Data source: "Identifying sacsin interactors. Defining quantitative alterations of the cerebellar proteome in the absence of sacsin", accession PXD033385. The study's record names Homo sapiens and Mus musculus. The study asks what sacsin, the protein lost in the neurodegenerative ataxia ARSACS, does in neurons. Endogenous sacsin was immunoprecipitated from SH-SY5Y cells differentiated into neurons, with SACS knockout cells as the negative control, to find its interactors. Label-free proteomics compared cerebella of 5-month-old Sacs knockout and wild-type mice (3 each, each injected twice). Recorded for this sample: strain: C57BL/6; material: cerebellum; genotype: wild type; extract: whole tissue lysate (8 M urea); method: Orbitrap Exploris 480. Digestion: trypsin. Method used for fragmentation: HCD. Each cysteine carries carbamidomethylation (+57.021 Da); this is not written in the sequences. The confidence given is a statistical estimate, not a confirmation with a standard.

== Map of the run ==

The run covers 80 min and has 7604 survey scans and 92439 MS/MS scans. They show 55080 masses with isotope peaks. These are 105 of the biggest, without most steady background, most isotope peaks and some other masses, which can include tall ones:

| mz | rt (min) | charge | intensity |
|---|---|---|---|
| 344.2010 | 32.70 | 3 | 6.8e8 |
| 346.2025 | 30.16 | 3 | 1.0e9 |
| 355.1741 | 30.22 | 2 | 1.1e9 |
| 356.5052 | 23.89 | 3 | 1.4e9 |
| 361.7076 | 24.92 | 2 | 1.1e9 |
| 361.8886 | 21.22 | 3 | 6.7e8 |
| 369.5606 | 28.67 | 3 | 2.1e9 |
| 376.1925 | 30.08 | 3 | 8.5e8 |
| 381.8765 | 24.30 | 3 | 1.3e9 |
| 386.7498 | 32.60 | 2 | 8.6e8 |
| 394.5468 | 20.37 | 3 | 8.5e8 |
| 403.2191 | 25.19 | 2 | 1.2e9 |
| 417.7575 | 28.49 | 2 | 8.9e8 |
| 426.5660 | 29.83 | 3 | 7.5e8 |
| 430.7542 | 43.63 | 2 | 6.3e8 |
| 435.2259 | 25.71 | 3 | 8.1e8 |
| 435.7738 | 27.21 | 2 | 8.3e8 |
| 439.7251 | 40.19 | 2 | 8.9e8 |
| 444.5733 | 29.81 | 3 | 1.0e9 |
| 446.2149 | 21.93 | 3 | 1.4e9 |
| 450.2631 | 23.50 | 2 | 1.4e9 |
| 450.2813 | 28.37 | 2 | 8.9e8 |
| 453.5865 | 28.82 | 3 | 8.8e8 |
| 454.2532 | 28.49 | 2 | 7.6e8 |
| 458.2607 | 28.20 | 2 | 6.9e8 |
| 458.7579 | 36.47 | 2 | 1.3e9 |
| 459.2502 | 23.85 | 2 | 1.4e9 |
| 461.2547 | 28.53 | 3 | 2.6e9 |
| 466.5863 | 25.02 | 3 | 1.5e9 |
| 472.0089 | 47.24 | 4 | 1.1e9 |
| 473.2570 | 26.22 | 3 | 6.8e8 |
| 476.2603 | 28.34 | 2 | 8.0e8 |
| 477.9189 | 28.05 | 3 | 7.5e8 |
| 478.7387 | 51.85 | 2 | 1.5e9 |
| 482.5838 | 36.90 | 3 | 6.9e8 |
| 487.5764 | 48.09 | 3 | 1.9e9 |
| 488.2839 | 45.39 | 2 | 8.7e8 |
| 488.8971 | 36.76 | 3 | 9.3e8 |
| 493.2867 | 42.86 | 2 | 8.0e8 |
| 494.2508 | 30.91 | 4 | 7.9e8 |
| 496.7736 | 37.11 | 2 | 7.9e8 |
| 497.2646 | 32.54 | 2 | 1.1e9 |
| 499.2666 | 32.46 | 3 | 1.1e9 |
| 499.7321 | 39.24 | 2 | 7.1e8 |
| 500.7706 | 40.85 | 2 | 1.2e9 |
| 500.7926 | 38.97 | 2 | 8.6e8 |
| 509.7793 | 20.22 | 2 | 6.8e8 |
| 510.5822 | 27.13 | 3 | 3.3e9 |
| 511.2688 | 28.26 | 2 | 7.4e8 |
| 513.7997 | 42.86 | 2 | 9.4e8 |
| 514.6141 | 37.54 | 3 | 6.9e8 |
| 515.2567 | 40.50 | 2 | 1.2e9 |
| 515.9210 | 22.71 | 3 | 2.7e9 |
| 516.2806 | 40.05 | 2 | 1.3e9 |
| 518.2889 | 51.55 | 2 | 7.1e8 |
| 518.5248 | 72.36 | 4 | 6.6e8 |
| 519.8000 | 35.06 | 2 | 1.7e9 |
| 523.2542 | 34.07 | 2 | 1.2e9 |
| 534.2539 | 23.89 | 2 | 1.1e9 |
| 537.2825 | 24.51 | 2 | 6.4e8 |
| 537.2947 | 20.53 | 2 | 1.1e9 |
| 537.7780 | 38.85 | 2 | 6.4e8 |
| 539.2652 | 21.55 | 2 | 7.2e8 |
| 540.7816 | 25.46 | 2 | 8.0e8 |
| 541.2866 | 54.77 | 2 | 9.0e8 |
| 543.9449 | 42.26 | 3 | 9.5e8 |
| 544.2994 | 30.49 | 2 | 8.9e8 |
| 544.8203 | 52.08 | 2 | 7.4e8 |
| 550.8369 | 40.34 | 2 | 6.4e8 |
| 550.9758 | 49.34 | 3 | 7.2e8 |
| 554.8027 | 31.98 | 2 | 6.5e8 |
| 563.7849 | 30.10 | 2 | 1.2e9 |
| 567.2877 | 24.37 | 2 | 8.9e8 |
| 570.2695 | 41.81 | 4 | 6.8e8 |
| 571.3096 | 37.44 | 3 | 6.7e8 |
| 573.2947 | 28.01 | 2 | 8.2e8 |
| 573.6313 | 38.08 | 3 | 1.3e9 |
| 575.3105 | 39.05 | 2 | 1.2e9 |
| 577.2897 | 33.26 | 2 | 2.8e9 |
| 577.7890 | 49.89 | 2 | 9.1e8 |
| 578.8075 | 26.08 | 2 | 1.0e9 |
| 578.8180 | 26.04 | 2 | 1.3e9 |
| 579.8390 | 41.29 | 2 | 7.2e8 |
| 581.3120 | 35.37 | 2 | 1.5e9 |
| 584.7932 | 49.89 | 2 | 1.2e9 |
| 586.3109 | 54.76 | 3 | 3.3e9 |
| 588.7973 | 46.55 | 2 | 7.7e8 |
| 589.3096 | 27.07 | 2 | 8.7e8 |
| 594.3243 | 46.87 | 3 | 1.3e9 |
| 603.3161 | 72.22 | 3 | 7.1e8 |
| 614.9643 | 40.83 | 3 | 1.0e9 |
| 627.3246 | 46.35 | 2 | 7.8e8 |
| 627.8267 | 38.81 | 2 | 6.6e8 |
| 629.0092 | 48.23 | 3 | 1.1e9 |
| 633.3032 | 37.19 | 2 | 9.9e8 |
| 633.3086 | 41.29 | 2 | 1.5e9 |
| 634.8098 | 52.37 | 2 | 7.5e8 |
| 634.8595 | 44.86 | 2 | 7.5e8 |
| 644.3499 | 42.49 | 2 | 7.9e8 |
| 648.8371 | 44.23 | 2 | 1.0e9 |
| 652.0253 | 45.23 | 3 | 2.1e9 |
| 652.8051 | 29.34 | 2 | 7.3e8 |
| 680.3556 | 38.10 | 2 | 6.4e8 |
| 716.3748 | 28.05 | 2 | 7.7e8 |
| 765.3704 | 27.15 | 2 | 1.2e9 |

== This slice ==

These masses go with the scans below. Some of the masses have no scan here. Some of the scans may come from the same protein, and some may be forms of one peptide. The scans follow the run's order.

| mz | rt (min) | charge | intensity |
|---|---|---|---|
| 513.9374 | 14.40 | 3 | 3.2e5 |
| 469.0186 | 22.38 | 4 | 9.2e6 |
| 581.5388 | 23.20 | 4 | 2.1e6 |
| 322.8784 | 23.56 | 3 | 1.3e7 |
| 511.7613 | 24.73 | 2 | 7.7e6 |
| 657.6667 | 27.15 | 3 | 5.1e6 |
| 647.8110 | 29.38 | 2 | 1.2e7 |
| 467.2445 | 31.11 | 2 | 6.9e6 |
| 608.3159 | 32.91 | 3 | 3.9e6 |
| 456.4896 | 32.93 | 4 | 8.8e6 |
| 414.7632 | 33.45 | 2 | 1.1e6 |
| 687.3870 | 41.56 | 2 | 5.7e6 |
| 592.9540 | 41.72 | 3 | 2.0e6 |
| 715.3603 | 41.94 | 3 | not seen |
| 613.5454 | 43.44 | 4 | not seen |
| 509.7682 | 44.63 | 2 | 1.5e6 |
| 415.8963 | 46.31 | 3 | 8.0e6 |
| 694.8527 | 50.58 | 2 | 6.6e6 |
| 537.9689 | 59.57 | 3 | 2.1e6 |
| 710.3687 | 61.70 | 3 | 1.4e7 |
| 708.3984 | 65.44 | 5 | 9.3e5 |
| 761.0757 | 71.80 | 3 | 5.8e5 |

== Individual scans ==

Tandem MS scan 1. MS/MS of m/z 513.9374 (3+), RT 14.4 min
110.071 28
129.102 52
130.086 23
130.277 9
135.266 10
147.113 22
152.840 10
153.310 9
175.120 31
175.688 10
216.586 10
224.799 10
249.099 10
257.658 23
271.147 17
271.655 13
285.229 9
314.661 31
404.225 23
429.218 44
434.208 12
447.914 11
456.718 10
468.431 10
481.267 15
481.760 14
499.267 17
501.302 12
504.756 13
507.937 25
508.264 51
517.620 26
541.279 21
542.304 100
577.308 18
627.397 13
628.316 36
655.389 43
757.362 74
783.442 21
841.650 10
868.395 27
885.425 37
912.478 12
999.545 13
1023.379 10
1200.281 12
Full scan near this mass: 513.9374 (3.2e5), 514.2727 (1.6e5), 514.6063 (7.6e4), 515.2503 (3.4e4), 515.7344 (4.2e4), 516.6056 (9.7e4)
Candidates, best first: {"RSQGIIQESHTQR": "99%"}
Protein: Nesprin-1 (Syne1, Q6ZWR6)
Peak identities: 110.071 -> H immonium; 175.120 -> y1; 271.147 -> y4²⁺; 271.655 -> b5²⁺; 314.661 -> y5²⁺; 404.225 -> y3; 429.218 -> b4; 434.208 -> y7-H2O²⁺; 507.937 -> parent-H2O³⁺; 508.264 -> parent-NH3³⁺; 541.279 -> y4; 542.304 -> b5; 627.397 -> a6; 628.316 -> y5; 655.389 -> b6; 757.362 -> y6; 783.442 -> b7; 868.395 -> y7-NH3; 885.425 -> y7; 912.478 -> b8

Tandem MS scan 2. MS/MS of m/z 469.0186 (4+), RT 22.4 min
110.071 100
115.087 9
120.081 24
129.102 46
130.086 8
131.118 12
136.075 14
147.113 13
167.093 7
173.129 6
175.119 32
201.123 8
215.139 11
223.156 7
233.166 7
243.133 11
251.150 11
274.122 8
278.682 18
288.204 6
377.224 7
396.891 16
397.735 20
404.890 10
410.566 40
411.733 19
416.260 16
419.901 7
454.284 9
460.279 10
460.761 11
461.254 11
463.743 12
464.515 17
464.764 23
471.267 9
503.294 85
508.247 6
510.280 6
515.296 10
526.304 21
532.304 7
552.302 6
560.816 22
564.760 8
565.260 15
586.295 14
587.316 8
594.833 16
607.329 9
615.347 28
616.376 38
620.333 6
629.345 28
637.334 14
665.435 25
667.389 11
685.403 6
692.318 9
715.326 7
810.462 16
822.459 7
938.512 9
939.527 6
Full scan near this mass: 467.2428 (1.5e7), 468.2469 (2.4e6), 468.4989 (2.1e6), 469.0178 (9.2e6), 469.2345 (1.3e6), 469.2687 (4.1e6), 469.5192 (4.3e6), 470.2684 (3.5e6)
Candidates, best first: {"KRGEITHLQGHLSQLR": "99%"}
Protein: Nesprin-1 (Syne1, Q6ZWR6)
Peak identities: 110.071 -> H immonium; 173.129 -> int(LS-CO); 175.119 -> y1; 201.123 -> int(LS); 215.139 -> int(IT); 223.156 -> int(HL-CO); 243.133 -> int(EI); 251.150 -> int(HL); 288.204 -> y2; 377.224 -> y6²⁺; 396.891 -> y10³⁺; 411.733 -> b7²⁺; 416.260 -> y3; 419.901 -> b11³⁺; 460.761 -> y8-H2O²⁺; 461.254 -> y8-NH3²⁺; 464.515 -> parent-H2O⁴⁺; 464.764 -> parent-NH3⁴⁺; 471.267 -> b4; 503.294 -> y4; 526.304 -> y9²⁺; 532.304 -> b9²⁺; 552.302 -> b10-NH3²⁺; 560.816 -> b10²⁺; 594.833 -> y10²⁺; 616.376 -> y5; 620.333 -> b11-H2O²⁺; 629.345 -> b11²⁺; 667.389 -> b6-H2O; 685.403 -> b6; 810.462 -> y7; 822.459 -> b7; 938.512 -> y8

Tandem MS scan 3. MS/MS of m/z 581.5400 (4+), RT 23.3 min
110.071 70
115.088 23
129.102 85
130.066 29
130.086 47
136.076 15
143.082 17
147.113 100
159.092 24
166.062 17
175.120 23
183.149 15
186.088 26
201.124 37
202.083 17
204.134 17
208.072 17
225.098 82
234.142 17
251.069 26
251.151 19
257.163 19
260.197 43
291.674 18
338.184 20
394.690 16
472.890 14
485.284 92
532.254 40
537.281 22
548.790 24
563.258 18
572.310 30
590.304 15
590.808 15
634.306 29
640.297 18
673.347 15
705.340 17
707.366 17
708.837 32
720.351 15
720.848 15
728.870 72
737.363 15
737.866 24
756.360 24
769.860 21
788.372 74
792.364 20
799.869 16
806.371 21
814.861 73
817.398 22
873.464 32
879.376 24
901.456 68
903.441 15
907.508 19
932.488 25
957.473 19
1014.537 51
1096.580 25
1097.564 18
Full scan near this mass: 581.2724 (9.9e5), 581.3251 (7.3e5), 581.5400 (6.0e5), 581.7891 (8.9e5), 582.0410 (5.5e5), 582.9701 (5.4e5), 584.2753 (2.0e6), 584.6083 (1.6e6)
Candidates, best first: {"RLSQPLPDHHEELHAEQMR": "99%"}
Protein: Nesprin-1 (Syne1, Q6ZWR6)
Peak identities: 110.071 -> H immonium; 175.120 -> y1; 234.142 -> b4-H2O²⁺; 291.674 -> b5²⁺; 472.890 -> y11³⁺; 485.284 -> b4; 563.258 -> y4; 634.306 -> y5; 640.297 -> y10²⁺; 708.837 -> y11²⁺; 720.351 -> b12²⁺; 720.848 -> b12²⁺ M+1; 814.861 -> y13²⁺; 907.508 -> b8

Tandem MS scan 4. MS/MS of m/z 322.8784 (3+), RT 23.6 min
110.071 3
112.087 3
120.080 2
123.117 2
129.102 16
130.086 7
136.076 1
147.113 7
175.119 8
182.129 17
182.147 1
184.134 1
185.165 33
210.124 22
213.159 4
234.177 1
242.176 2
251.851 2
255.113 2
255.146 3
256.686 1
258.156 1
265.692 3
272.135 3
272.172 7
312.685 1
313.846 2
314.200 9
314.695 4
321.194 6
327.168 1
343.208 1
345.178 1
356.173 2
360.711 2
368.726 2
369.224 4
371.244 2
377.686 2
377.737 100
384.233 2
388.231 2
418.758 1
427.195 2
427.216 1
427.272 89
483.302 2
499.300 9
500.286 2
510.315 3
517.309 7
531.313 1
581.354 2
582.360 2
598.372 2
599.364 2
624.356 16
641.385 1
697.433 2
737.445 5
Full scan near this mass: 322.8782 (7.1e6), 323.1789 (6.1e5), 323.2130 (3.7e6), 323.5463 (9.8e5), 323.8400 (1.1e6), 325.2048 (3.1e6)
Candidates, best first: {"LVINRVPR": "99%"}
Protein: EARP and GARP complex-interacting protein 1 (Eipr1, Q8K0G5)
Peak identities: 112.087 -> R-NH3 immonium; 175.119 -> y1; 185.165 -> a2; 213.159 -> b2; 255.146 -> y2-NH3; 272.172 -> y2; 312.685 -> y5-NH3²⁺; 321.194 -> y5²⁺; 369.224 -> y6-NH3²⁺; 371.244 -> y3; 377.737 -> y6²⁺; 384.233 -> int(INR); 418.758 -> y7-NH3²⁺; 427.272 -> y7²⁺; 483.302 -> int(VINR); 510.315 -> y4-NH3; 624.356 -> y5-NH3; 641.385 -> y5; 737.445 -> y6-NH3

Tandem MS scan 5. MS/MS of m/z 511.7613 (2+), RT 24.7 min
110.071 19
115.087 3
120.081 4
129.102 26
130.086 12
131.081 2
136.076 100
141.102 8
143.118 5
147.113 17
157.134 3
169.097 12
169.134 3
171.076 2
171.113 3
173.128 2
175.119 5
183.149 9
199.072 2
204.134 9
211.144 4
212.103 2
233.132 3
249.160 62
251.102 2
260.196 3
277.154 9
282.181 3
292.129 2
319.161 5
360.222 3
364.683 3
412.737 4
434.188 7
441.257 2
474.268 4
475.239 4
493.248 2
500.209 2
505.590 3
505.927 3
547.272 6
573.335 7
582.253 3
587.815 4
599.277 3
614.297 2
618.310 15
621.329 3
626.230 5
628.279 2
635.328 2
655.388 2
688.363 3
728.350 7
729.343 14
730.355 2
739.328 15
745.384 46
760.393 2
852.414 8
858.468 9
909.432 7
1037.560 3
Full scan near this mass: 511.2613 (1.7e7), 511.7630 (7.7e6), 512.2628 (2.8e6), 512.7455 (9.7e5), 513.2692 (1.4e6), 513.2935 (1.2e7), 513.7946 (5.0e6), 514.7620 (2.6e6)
Candidates, best first: {"LYQALDDGK": "99%"}
Protein: Nesprin-1 (Syne1, Q6ZWR6)
Peak identities: 129.102 -> y1-H2O; 130.086 -> y1-NH3; 136.076 -> Y immonium; 147.113 -> y1; 204.134 -> y2; 249.160 -> a2; 277.154 -> b2; 292.129 -> int(YQ); 319.161 -> y3; 364.683 -> y7-H2O²⁺; 434.188 -> y4; 547.272 -> y5; 618.310 -> y6; 728.350 -> y7-H2O; 729.343 -> y7-NH3; 909.432 -> y8

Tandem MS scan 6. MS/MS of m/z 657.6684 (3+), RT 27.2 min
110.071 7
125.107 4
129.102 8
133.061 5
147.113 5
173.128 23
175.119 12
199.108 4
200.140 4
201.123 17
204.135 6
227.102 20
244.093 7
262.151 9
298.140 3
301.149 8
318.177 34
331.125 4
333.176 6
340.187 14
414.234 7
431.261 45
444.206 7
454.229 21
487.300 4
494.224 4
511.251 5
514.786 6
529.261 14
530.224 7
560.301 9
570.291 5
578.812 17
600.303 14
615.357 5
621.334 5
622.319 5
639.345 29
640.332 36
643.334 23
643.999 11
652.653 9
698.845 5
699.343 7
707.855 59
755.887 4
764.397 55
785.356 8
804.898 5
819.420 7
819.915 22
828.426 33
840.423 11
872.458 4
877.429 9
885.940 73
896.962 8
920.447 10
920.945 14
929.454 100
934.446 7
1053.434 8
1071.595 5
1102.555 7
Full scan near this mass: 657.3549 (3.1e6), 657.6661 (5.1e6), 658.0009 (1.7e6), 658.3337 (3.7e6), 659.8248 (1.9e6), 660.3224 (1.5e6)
Candidates, best first: {"LSDQLEEQRQEQALQR": "99%"}
Protein: Nesprin-1 (Syne1, Q6ZWR6)
Peak identities: 173.128 -> a2; 175.119 -> y1; 201.123 -> b2; 244.093 -> int(DQ); 298.140 -> b3-H2O; 331.125 -> int(SDQ); 444.206 -> b4; 487.300 -> y4; 514.786 -> y8²⁺; 578.812 -> y9²⁺; 615.357 -> y5; 643.334 -> y10²⁺; 698.845 -> y11-H2O²⁺; 699.343 -> y11-NH3²⁺; 707.855 -> y11²⁺; 755.887 -> y12-NH3²⁺; 764.397 -> y12²⁺; 819.420 -> y13-H2O²⁺; 819.915 -> y13-NH3²⁺; 828.426 -> y13²⁺; 872.458 -> y7; 877.429 -> y14-NH3²⁺; 885.940 -> y14²⁺; 920.447 -> y15-H2O²⁺; 920.945 -> y15-NH3²⁺; 929.454 -> y15²⁺

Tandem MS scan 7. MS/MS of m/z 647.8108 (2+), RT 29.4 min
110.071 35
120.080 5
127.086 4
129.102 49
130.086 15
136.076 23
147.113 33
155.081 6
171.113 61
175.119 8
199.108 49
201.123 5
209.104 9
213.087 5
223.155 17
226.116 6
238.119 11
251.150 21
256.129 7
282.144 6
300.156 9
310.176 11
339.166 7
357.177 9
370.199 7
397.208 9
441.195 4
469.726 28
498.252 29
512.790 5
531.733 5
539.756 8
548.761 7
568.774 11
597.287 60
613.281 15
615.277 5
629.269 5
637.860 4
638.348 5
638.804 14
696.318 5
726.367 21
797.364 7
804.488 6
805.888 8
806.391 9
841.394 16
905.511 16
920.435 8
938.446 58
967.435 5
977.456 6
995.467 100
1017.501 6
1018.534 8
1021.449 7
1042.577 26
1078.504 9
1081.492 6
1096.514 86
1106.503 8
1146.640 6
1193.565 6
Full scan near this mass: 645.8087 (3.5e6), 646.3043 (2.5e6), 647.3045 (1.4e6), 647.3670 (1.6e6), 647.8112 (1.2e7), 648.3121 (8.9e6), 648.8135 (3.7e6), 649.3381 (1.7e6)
Candidates, best first: {"TPTGPDLDTSYK": "99%"}
Protein: Nesprin-1 (Syne1, Q6ZWR6)
Peak identities: 127.086 -> int(GP-CO); 129.102 -> y1-H2O; 130.086 -> y1-NH3; 136.076 -> Y immonium; 147.113 -> y1; 155.081 -> int(GP); 171.113 -> a2; 199.108 -> b2; 213.087 -> int(PD); 238.119 -> int(PTG-H2O); 256.129 -> int(PTG); 282.144 -> b3-H2O; 300.156 -> b3; 310.176 -> y2; 339.166 -> b4-H2O; 357.177 -> b4; 397.208 -> y3; 441.195 -> int(PDLD); 469.726 -> y8²⁺; 498.252 -> y4; 539.756 -> y10-H2O²⁺; 548.761 -> y10²⁺; 597.287 -> y11²⁺; 613.281 -> y5; 638.804 -> parent-H2O²⁺; 726.367 -> y6; 797.364 -> b8; 841.394 -> y7; 920.435 -> y8-H2O; 938.446 -> y8; 967.435 -> b10-H2O; 977.456 -> y9-H2O; 995.467 -> y9; 1078.504 -> y10-H2O; 1096.514 -> y10; 1193.565 -> y11

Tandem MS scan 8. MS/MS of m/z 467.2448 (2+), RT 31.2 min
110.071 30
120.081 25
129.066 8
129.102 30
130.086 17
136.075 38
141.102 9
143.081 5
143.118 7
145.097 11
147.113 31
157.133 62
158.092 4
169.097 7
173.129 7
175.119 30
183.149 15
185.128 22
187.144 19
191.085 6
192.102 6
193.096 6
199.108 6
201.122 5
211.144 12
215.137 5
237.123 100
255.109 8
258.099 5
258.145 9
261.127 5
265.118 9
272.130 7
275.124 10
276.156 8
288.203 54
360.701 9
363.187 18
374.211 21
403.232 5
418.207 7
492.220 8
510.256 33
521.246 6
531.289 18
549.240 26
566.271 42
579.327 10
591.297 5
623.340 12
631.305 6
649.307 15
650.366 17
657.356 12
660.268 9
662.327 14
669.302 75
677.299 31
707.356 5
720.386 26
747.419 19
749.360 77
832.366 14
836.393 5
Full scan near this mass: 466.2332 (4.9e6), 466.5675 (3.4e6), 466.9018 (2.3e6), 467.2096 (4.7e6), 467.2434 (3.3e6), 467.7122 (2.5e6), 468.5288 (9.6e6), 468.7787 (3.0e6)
Candidates, best first: {"ALSMLQDR": "99%"}
Protein: Nesprin-1 (Syne1, Q6ZWR6)
Peak identities: 157.133 -> a2; 158.092 -> y1-NH3; 175.119 -> y1; 185.128 -> b2; 418.207 -> y3; 531.289 -> y4; 662.327 -> y5; 749.360 -> y6
Probable co-eluting peptide: DRYGGQPLFSEK [z=3] - 147.113 -> y1; 276.156 -> y2; 363.187 -> y3; 492.220 -> b4; 510.256 -> y4; 549.240 -> b5; 623.340 -> y5; 677.299 -> b6

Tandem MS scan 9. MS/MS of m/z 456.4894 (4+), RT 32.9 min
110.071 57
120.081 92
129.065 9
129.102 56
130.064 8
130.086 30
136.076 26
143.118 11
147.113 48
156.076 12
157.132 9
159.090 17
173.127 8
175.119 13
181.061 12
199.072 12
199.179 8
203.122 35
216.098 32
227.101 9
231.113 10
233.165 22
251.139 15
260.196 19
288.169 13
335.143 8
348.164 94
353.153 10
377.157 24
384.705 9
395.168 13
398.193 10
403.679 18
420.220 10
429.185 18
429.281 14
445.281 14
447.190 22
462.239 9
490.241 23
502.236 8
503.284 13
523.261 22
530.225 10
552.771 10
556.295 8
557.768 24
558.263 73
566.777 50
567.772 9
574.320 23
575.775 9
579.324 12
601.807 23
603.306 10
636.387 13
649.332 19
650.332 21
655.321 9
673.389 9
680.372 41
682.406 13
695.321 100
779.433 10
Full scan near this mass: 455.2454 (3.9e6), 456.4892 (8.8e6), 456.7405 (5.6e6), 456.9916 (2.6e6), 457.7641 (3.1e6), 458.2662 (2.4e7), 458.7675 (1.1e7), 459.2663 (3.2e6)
Candidates, best first: {"EQHLLGDRNSVENALK": "90%"}
Protein: Nesprin-1 (Syne1, Q6ZWR6)
Peak identities: 110.071 -> H immonium; 129.102 -> y1-H2O; 130.086 -> y1-NH3; 147.113 -> y1; 260.196 -> y2; 377.157 -> b3-H2O; 395.168 -> b3; 445.281 -> y4; 490.241 -> b4-H2O; 523.261 -> b9-H2O²⁺; 566.777 -> b10-H2O²⁺; 574.320 -> y5; 575.775 -> b10²⁺; 601.807 -> y11²⁺; 673.389 -> y6

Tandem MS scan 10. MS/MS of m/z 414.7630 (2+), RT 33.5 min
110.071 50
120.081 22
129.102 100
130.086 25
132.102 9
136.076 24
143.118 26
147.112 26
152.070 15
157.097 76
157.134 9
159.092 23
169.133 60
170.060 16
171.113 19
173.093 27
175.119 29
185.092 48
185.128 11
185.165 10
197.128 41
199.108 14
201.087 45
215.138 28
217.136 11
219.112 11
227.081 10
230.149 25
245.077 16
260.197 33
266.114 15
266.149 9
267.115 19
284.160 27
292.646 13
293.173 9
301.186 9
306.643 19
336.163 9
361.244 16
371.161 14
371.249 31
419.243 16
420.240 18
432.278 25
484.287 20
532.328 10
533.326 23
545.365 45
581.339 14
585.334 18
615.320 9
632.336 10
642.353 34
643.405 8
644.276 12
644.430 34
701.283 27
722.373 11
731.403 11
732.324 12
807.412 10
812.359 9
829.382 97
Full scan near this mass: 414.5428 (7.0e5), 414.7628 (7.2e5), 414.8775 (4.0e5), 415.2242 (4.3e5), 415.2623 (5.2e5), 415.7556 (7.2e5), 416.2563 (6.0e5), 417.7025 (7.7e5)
Candidates, best first: {"SPVLATKL": "99%"}
Protein: Solute carrier family 26 member 6 (Slc26a6, Q8CIW6)
Peak identities: 132.102 -> y1; 157.097 -> a2; 185.092 -> b2; 260.197 -> y2; 266.149 -> b3-H2O; 284.160 -> b3; 301.186 -> int(ATK); 361.244 -> y3; 371.249 -> y7²⁺; 432.278 -> y4; 545.365 -> y5; 644.430 -> y6

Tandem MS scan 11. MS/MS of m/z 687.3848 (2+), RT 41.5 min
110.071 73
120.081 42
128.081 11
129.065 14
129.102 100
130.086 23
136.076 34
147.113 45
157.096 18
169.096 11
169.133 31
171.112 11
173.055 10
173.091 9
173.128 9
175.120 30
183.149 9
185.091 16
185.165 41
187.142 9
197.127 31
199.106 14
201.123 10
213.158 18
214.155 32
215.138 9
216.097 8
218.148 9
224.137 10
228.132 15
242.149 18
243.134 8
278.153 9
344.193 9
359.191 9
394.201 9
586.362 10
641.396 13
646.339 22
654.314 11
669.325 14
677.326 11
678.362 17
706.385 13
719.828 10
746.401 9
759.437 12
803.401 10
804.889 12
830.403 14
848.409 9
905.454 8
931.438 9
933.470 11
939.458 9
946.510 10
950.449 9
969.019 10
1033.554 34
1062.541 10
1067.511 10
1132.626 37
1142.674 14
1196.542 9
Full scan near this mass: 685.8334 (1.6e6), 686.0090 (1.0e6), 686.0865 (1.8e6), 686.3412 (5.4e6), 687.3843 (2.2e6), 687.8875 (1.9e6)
Candidates, best first: {"QIVSSIQEQITK": "90%"}
Protein: Nesprin-1 (Syne1, Q6ZWR6)
Peak identities: 129.102 -> y1-H2O; 130.086 -> y1-NH3; 147.113 -> y1; 214.155 -> a2; 224.137 -> b2-H2O; 242.149 -> b2; 746.401 -> y6; 946.510 -> y8; 1033.554 -> y9; 1132.626 -> y10

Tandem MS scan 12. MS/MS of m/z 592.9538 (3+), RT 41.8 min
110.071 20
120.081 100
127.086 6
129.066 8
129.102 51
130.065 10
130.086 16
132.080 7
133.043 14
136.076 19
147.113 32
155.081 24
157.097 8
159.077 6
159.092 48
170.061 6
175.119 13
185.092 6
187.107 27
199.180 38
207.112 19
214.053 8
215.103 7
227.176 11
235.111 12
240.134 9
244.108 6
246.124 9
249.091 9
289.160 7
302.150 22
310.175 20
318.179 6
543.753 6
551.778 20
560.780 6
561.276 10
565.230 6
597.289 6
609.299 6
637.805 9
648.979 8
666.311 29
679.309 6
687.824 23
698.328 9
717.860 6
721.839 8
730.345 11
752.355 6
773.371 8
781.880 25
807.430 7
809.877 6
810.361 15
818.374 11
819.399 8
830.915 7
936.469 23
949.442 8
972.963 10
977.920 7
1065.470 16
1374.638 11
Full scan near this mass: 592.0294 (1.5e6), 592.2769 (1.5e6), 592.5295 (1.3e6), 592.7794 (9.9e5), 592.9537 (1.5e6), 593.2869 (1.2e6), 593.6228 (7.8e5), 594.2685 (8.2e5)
Candidates, best first: {"DVQDRLACAESTLGNK": "90%"}
Protein: Nesprin-1 (Syne1, Q6ZWR6)
Peak identities: 129.102 -> y1-H2O; 130.086 -> y1-NH3; 133.043 -> C(cam) immonium; 147.113 -> y1; 187.107 -> a2; 215.103 -> b2; 310.175 -> y6²⁺; 318.179 -> y3; 717.860 -> y13²⁺; 721.839 -> b13-NH3²⁺; 730.345 -> b13²⁺; 773.371 -> y14-NH3²⁺; 781.880 -> y14²⁺

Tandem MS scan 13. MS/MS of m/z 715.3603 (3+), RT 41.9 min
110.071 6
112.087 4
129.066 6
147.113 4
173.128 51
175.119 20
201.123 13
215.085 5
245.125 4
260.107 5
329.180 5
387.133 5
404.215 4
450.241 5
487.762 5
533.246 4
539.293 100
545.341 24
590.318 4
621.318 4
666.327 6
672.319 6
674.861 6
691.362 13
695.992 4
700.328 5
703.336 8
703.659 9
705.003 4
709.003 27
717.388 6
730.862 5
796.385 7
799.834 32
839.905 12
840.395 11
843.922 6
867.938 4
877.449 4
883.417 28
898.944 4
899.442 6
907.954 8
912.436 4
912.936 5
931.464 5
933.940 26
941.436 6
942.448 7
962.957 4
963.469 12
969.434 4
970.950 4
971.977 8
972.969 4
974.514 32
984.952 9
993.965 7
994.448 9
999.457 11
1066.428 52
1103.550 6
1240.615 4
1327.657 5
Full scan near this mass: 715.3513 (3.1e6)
Candidates, best first: {"SLQQM[+15.9949]VLSHEPSVTSVQEK via the M+1 peak": "99%"}
Protein: Nesprin-1 (Syne1, Q6ZWR6)
Peak identities: 110.071 -> H immonium; 147.113 -> y1; 173.128 -> a2; 201.123 -> b2; 329.180 -> b3; 404.215 -> y3; 487.762 -> y9²⁺; 590.318 -> y5; 691.362 -> y6; 703.336 -> b6; 843.922 -> y15²⁺; 877.449 -> y8; 898.944 -> y16-H2O²⁺; 899.442 -> y16-NH3²⁺; 907.954 -> y16²⁺; 962.957 -> y17-H2O²⁺; 963.469 -> y17-NH3²⁺; 971.977 -> y17²⁺; 974.514 -> y9; 1103.550 -> y10; 1240.615 -> y11; 1327.657 -> y12

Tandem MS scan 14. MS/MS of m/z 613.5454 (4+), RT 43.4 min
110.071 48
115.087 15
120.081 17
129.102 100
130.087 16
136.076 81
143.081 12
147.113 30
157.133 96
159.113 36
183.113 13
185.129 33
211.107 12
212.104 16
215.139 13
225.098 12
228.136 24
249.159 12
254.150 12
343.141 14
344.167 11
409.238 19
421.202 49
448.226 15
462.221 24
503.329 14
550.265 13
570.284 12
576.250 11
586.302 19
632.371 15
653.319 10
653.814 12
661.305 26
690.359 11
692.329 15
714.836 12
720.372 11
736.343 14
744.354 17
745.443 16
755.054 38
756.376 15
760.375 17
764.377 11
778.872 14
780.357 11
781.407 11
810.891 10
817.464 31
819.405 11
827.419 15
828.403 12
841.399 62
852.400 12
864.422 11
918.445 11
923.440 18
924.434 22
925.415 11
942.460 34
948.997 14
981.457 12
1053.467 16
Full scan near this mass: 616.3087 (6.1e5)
Candidates, best first: {"LNQALSHMEEYNEM[+15.9949]LETVRK": "85%"}
Protein: Nesprin-1 (Syne1, Q6ZWR6)
Peak identities: 110.071 -> H immonium; 129.102 -> y1-H2O; 130.087 -> y1-NH3; 136.076 -> Y immonium; 147.113 -> y1; 211.107 -> b2-NH3; 228.136 -> b2; 249.159 -> y6³⁺; 448.226 -> b8²⁺; 503.329 -> y4; 632.371 -> y5; 745.443 -> y6; 778.872 -> y12²⁺; 780.357 -> b13²⁺

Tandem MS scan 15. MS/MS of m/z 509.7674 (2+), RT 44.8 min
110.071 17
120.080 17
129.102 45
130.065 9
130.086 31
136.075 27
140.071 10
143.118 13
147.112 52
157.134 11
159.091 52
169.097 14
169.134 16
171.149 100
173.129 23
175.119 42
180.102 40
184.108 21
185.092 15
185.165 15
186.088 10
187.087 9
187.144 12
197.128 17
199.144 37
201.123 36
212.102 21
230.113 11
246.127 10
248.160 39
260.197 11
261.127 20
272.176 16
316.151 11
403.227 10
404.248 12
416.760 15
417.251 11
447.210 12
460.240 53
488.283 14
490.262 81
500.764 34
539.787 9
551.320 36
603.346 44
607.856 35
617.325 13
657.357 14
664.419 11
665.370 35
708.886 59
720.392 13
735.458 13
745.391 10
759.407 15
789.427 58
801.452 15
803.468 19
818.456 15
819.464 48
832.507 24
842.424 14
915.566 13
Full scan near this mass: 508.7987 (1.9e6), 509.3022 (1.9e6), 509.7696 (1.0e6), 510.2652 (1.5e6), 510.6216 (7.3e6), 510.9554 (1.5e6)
Candidates, best first: {"QTWISLDR": "98%"}
Protein: Nesprin-1 (Syne1, Q6ZWR6)
Peak identities: 159.091 -> W immonium; 175.119 -> y1; 212.102 -> b2-H2O; 230.113 -> b2; 316.151 -> int(SLD); 403.227 -> y3; 490.262 -> y4; 500.764 -> parent-H2O²⁺; 603.346 -> y5; 789.427 -> y6

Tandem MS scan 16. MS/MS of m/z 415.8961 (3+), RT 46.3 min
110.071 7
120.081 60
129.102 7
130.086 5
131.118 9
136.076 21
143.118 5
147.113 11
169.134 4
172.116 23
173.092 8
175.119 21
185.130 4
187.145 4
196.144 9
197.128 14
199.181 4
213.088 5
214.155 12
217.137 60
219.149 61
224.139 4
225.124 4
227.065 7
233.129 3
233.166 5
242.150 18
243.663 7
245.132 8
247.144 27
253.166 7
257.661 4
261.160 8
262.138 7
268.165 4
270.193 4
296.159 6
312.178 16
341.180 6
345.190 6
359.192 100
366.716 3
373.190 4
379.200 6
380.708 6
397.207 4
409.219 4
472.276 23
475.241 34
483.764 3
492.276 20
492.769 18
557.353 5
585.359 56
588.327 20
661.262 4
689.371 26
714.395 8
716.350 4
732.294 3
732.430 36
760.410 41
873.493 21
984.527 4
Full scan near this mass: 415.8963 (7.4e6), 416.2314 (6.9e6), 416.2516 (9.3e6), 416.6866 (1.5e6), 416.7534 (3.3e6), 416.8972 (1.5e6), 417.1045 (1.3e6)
Candidates, best first: {"MLQLATLYHR": "99%"}
Protein: Nesprin-1 (Syne1, Q6ZWR6)
Peak identities: 110.071 -> H immonium; 136.076 -> Y immonium; 175.119 -> y1; 217.137 -> a2; 245.132 -> b2; 312.178 -> y2; 345.190 -> y5²⁺; 373.190 -> b3; 380.708 -> y6²⁺; 475.241 -> y3; 492.276 -> y8-H2O²⁺; 492.769 -> y8-NH3²⁺; 588.327 -> y4; 689.371 -> y5; 760.410 -> y6; 873.493 -> y7; 984.527 -> y8-NH3
Probable co-eluting peptide: VFLLPDK [z=2] - 147.113 -> y1; 247.144 -> b2; 262.138 -> y2; 359.192 -> y3; 472.276 -> y4; 585.359 -> y5; 732.430 -> y6

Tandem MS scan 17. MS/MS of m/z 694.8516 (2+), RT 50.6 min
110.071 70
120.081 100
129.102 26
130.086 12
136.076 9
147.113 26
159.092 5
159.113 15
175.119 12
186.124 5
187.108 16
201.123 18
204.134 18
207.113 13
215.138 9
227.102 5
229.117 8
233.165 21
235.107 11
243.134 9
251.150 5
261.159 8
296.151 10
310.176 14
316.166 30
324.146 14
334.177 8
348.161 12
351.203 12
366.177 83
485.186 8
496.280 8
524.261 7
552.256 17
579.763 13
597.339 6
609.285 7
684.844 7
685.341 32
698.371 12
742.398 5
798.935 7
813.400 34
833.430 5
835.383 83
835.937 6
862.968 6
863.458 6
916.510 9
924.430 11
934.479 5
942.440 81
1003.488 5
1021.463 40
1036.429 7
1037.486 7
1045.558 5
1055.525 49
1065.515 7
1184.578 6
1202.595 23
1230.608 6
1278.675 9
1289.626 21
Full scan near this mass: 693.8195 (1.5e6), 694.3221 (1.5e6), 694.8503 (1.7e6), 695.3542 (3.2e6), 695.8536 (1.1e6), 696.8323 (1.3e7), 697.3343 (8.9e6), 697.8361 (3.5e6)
Candidates, best first: {"VSFLEDTTSVYK": "99%"}
Protein: Nesprin-1 (Syne1, Q6ZWR6)
Peak identities: 120.081 -> F immonium; 129.102 -> y1-H2O; 130.086 -> y1-NH3; 136.076 -> Y immonium; 147.113 -> y1; 159.113 -> a2; 187.108 -> b2; 207.113 -> int(SF-CO); 215.138 -> int(LE-CO); 233.165 -> int(FL-CO); 235.107 -> int(SF); 243.134 -> int(LE); 261.159 -> int(FL); 310.176 -> y2; 316.166 -> b3-H2O; 334.177 -> b3; 496.280 -> y4; 698.371 -> y6; 813.400 -> y7; 924.430 -> y8-H2O; 942.440 -> y8; 1055.525 -> y9; 1184.578 -> y10-H2O; 1202.595 -> y10; 1289.626 -> y11

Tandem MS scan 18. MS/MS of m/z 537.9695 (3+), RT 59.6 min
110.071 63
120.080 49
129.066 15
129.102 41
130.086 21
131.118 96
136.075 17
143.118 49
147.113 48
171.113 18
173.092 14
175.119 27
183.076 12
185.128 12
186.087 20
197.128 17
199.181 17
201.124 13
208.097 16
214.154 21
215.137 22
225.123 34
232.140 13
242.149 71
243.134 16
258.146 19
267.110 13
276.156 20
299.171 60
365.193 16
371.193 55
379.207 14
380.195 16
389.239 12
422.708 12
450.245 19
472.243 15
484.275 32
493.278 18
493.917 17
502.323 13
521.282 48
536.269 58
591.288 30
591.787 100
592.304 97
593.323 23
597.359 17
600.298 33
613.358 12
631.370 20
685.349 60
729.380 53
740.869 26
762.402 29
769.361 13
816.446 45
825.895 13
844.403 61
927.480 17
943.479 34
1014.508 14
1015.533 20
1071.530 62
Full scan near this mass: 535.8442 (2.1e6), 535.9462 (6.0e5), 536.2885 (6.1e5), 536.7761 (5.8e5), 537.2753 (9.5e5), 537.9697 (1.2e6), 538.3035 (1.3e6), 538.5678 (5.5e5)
Candidates, best first: {"IEQIIAQGEQLIEK": "99%"}
Protein: Nesprin-1 (Syne1, Q6ZWR6)
Peak identities: 129.102 -> y1-H2O; 130.086 -> y1-NH3; 147.113 -> y1; 215.137 -> a2; 225.123 -> b2-H2O; 243.134 -> b2; 258.146 -> y2-H2O; 276.156 -> y2; 371.193 -> b3; 389.239 -> y3; 484.275 -> b4; 502.323 -> y4; 597.359 -> b5; 613.358 -> y5-NH3; 816.446 -> y7; 927.480 -> y8-NH3; 1015.533 -> y9

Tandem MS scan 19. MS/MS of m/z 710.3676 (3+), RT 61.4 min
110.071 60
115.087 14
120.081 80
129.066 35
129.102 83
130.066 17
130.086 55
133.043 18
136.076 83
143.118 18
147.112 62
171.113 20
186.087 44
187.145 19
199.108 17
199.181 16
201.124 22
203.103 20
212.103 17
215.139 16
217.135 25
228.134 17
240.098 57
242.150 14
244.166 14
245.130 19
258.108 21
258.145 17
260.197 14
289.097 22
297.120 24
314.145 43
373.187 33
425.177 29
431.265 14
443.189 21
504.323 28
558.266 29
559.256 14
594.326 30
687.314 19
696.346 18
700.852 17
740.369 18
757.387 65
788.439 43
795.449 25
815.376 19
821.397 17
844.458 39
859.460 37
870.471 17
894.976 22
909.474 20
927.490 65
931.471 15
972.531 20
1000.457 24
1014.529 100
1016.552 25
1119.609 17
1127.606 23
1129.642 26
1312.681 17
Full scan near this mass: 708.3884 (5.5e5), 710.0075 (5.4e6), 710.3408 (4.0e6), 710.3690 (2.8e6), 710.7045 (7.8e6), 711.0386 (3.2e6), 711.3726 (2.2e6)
Candidates, best first: {"NPETPTELQFIEADLRQK": "90%"}
Protein: Nesprin-1 (Syne1, Q6ZWR6)
Peak identities: 120.081 -> F immonium; 129.102 -> y1-H2O; 130.086 -> y1-NH3; 147.112 -> y1; 212.103 -> b2; 258.145 -> y2-NH3; 431.265 -> y3; 844.458 -> y14²⁺; 859.460 -> y7; 894.976 -> y15²⁺; 972.531 -> y8; 1119.609 -> y9

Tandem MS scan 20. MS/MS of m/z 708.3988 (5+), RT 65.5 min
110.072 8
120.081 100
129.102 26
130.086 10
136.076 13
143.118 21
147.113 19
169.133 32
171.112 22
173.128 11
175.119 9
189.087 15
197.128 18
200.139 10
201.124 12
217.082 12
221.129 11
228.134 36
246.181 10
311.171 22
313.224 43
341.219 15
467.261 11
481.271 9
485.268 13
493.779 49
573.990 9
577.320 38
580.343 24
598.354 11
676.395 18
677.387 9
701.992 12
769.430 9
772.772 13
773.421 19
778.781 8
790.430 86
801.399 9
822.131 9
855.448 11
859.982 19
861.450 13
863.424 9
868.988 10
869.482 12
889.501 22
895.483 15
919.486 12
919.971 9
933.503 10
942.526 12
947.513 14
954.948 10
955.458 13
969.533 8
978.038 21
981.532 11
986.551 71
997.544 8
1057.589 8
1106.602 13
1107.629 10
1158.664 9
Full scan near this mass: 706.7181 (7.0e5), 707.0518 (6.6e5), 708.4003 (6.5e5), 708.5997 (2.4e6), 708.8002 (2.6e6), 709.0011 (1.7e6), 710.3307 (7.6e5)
Candidates, best first: {"IGGIGTVPVGRVETGVLKPGM[+15.9949]VVTFAPVNVTTEVK": "90%"}
Protein: Elongation factor 1-alpha 1 (Eef1a1, P10126) (or a close relative)
Peak identities: 120.081 -> F immonium; 129.102 -> y1-H2O; 130.086 -> y1-NH3; 143.118 -> a2; 147.113 -> y1; 169.133 -> int(VP-CO); 171.112 -> b2; 173.128 -> int(TV-CO); 197.128 -> int(VP); 200.139 -> a3; 201.124 -> int(TV); 228.134 -> b3; 246.181 -> y2; 311.171 -> int(PVN); 313.224 -> a4; 341.219 -> b4; 485.268 -> y9-NH3²⁺; 493.779 -> y9²⁺; 577.320 -> y5; 580.343 -> b7-H2O; 598.354 -> b7; 676.395 -> y6; 778.781 -> b24³⁺; 790.430 -> y7; 889.501 -> y8; 969.533 -> y9-NH3; 986.551 -> y9; 1057.589 -> y10; 1158.664 -> b24-H2O²⁺

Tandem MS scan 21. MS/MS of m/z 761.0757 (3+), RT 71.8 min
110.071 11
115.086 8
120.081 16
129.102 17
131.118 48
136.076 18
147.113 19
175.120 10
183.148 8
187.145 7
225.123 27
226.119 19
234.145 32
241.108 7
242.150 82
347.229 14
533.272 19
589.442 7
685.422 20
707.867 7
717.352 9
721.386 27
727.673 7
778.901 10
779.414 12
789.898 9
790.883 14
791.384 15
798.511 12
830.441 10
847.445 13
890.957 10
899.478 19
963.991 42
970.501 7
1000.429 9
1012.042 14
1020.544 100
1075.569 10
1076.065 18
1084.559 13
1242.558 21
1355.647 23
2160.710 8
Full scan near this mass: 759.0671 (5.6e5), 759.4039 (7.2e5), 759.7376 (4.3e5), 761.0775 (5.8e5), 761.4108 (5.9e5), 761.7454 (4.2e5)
Candidates, best first: {"LQLEQLDERWGDLPQIISK": "99%"}
Protein: Nesprin-1 (Syne1, Q6ZWR6)
Peak identities: 129.102 -> y1-H2O; 147.113 -> y1; 225.123 -> b2-NH3; 226.119 -> int(PQ); 234.145 -> y2; 242.150 -> b2; 347.229 -> y3; 685.422 -> y6; 721.386 -> y12²⁺; 778.901 -> y13²⁺; 789.898 -> b13-H2O²⁺; 798.511 -> y7; 847.445 -> b14²⁺; 890.957 -> y15-NH3²⁺; 899.478 -> y15²⁺; 963.991 -> y16²⁺; 1012.042 -> y17-NH3²⁺; 1020.544 -> y17²⁺; 1075.569 -> y18-H2O²⁺; 1076.065 -> y18-NH3²⁺; 1084.559 -> y18²⁺

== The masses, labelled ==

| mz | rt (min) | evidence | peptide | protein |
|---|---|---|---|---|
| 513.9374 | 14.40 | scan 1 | RSQGIIQESHTQR | Syne1 |
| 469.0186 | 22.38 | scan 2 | KRGEITHLQGHLSQLR | Syne1 |
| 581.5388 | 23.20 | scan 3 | RLSQPLPDHHEELHAEQMR | Syne1 |
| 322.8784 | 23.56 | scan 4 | LVINRVPR | Eipr1 |
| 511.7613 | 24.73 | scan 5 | LYQALDDGK | Syne1 |
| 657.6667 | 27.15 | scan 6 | LSDQLEEQRQEQALQR | Syne1 |
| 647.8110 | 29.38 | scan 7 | TPTGPDLDTSYK | Syne1 |
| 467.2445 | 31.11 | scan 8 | ALSMLQDR | Syne1 |
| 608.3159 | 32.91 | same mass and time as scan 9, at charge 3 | EQHLLGDRNSVENALK | Syne1 |
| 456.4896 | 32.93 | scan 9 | EQHLLGDRNSVENALK | Syne1 |
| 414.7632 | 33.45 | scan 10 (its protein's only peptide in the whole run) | SPVLATKL | Slc26a6 (rests on one peptide) |
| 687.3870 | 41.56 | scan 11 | QIVSSIQEQITK | Syne1 |
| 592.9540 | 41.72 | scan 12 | DVQDRLACAESTLGNK | Syne1 |
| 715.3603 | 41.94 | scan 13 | SLQQM[+15.9949]VLSHEPSVTSVQEK via the M+1 peak | Syne1 |
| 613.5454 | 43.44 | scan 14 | LNQALSHMEEYNEM[+15.9949]LETVRK | Syne1 |
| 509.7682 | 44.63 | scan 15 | QTWISLDR | Syne1 |
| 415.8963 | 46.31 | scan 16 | MLQLATLYHR | Syne1 |
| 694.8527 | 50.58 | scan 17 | VSFLEDTTSVYK | Syne1 |
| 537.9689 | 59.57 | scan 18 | IEQIIAQGEQLIEK | Syne1 |
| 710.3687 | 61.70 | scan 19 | NPETPTELQFIEADLRQK | Syne1 |
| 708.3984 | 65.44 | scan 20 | IGGIGTVPVGRVETGVLKPGM[+15.9949]VVTFAPVNVTTEVK | Eef1a1 (or a close relative) |
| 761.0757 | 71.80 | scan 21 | LQLEQLDERWGDLPQIISK | Syne1 |

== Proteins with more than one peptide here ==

- Scans 1, 2, 3, 5, 6, 7, 8, 9, 11, 12, 13, 14, 15, 16, 17, 18, 19 and 21: 18 peptides of Nesprin-1 (Syne1, Q6ZWR6). These scans cover residues 1735-1753, 1814-1829, 2265-2282, 2478-2489, 2640-2655, 3859-3877, 4750-4759, 4768-4779, 5079-5091, 5273-5280, 5520-5539, 6081-6096, 6749-6757, 7050-7065, 7112-7119, 7698-7716, 8166-8179 and 8363-8374 of its 8799 residues.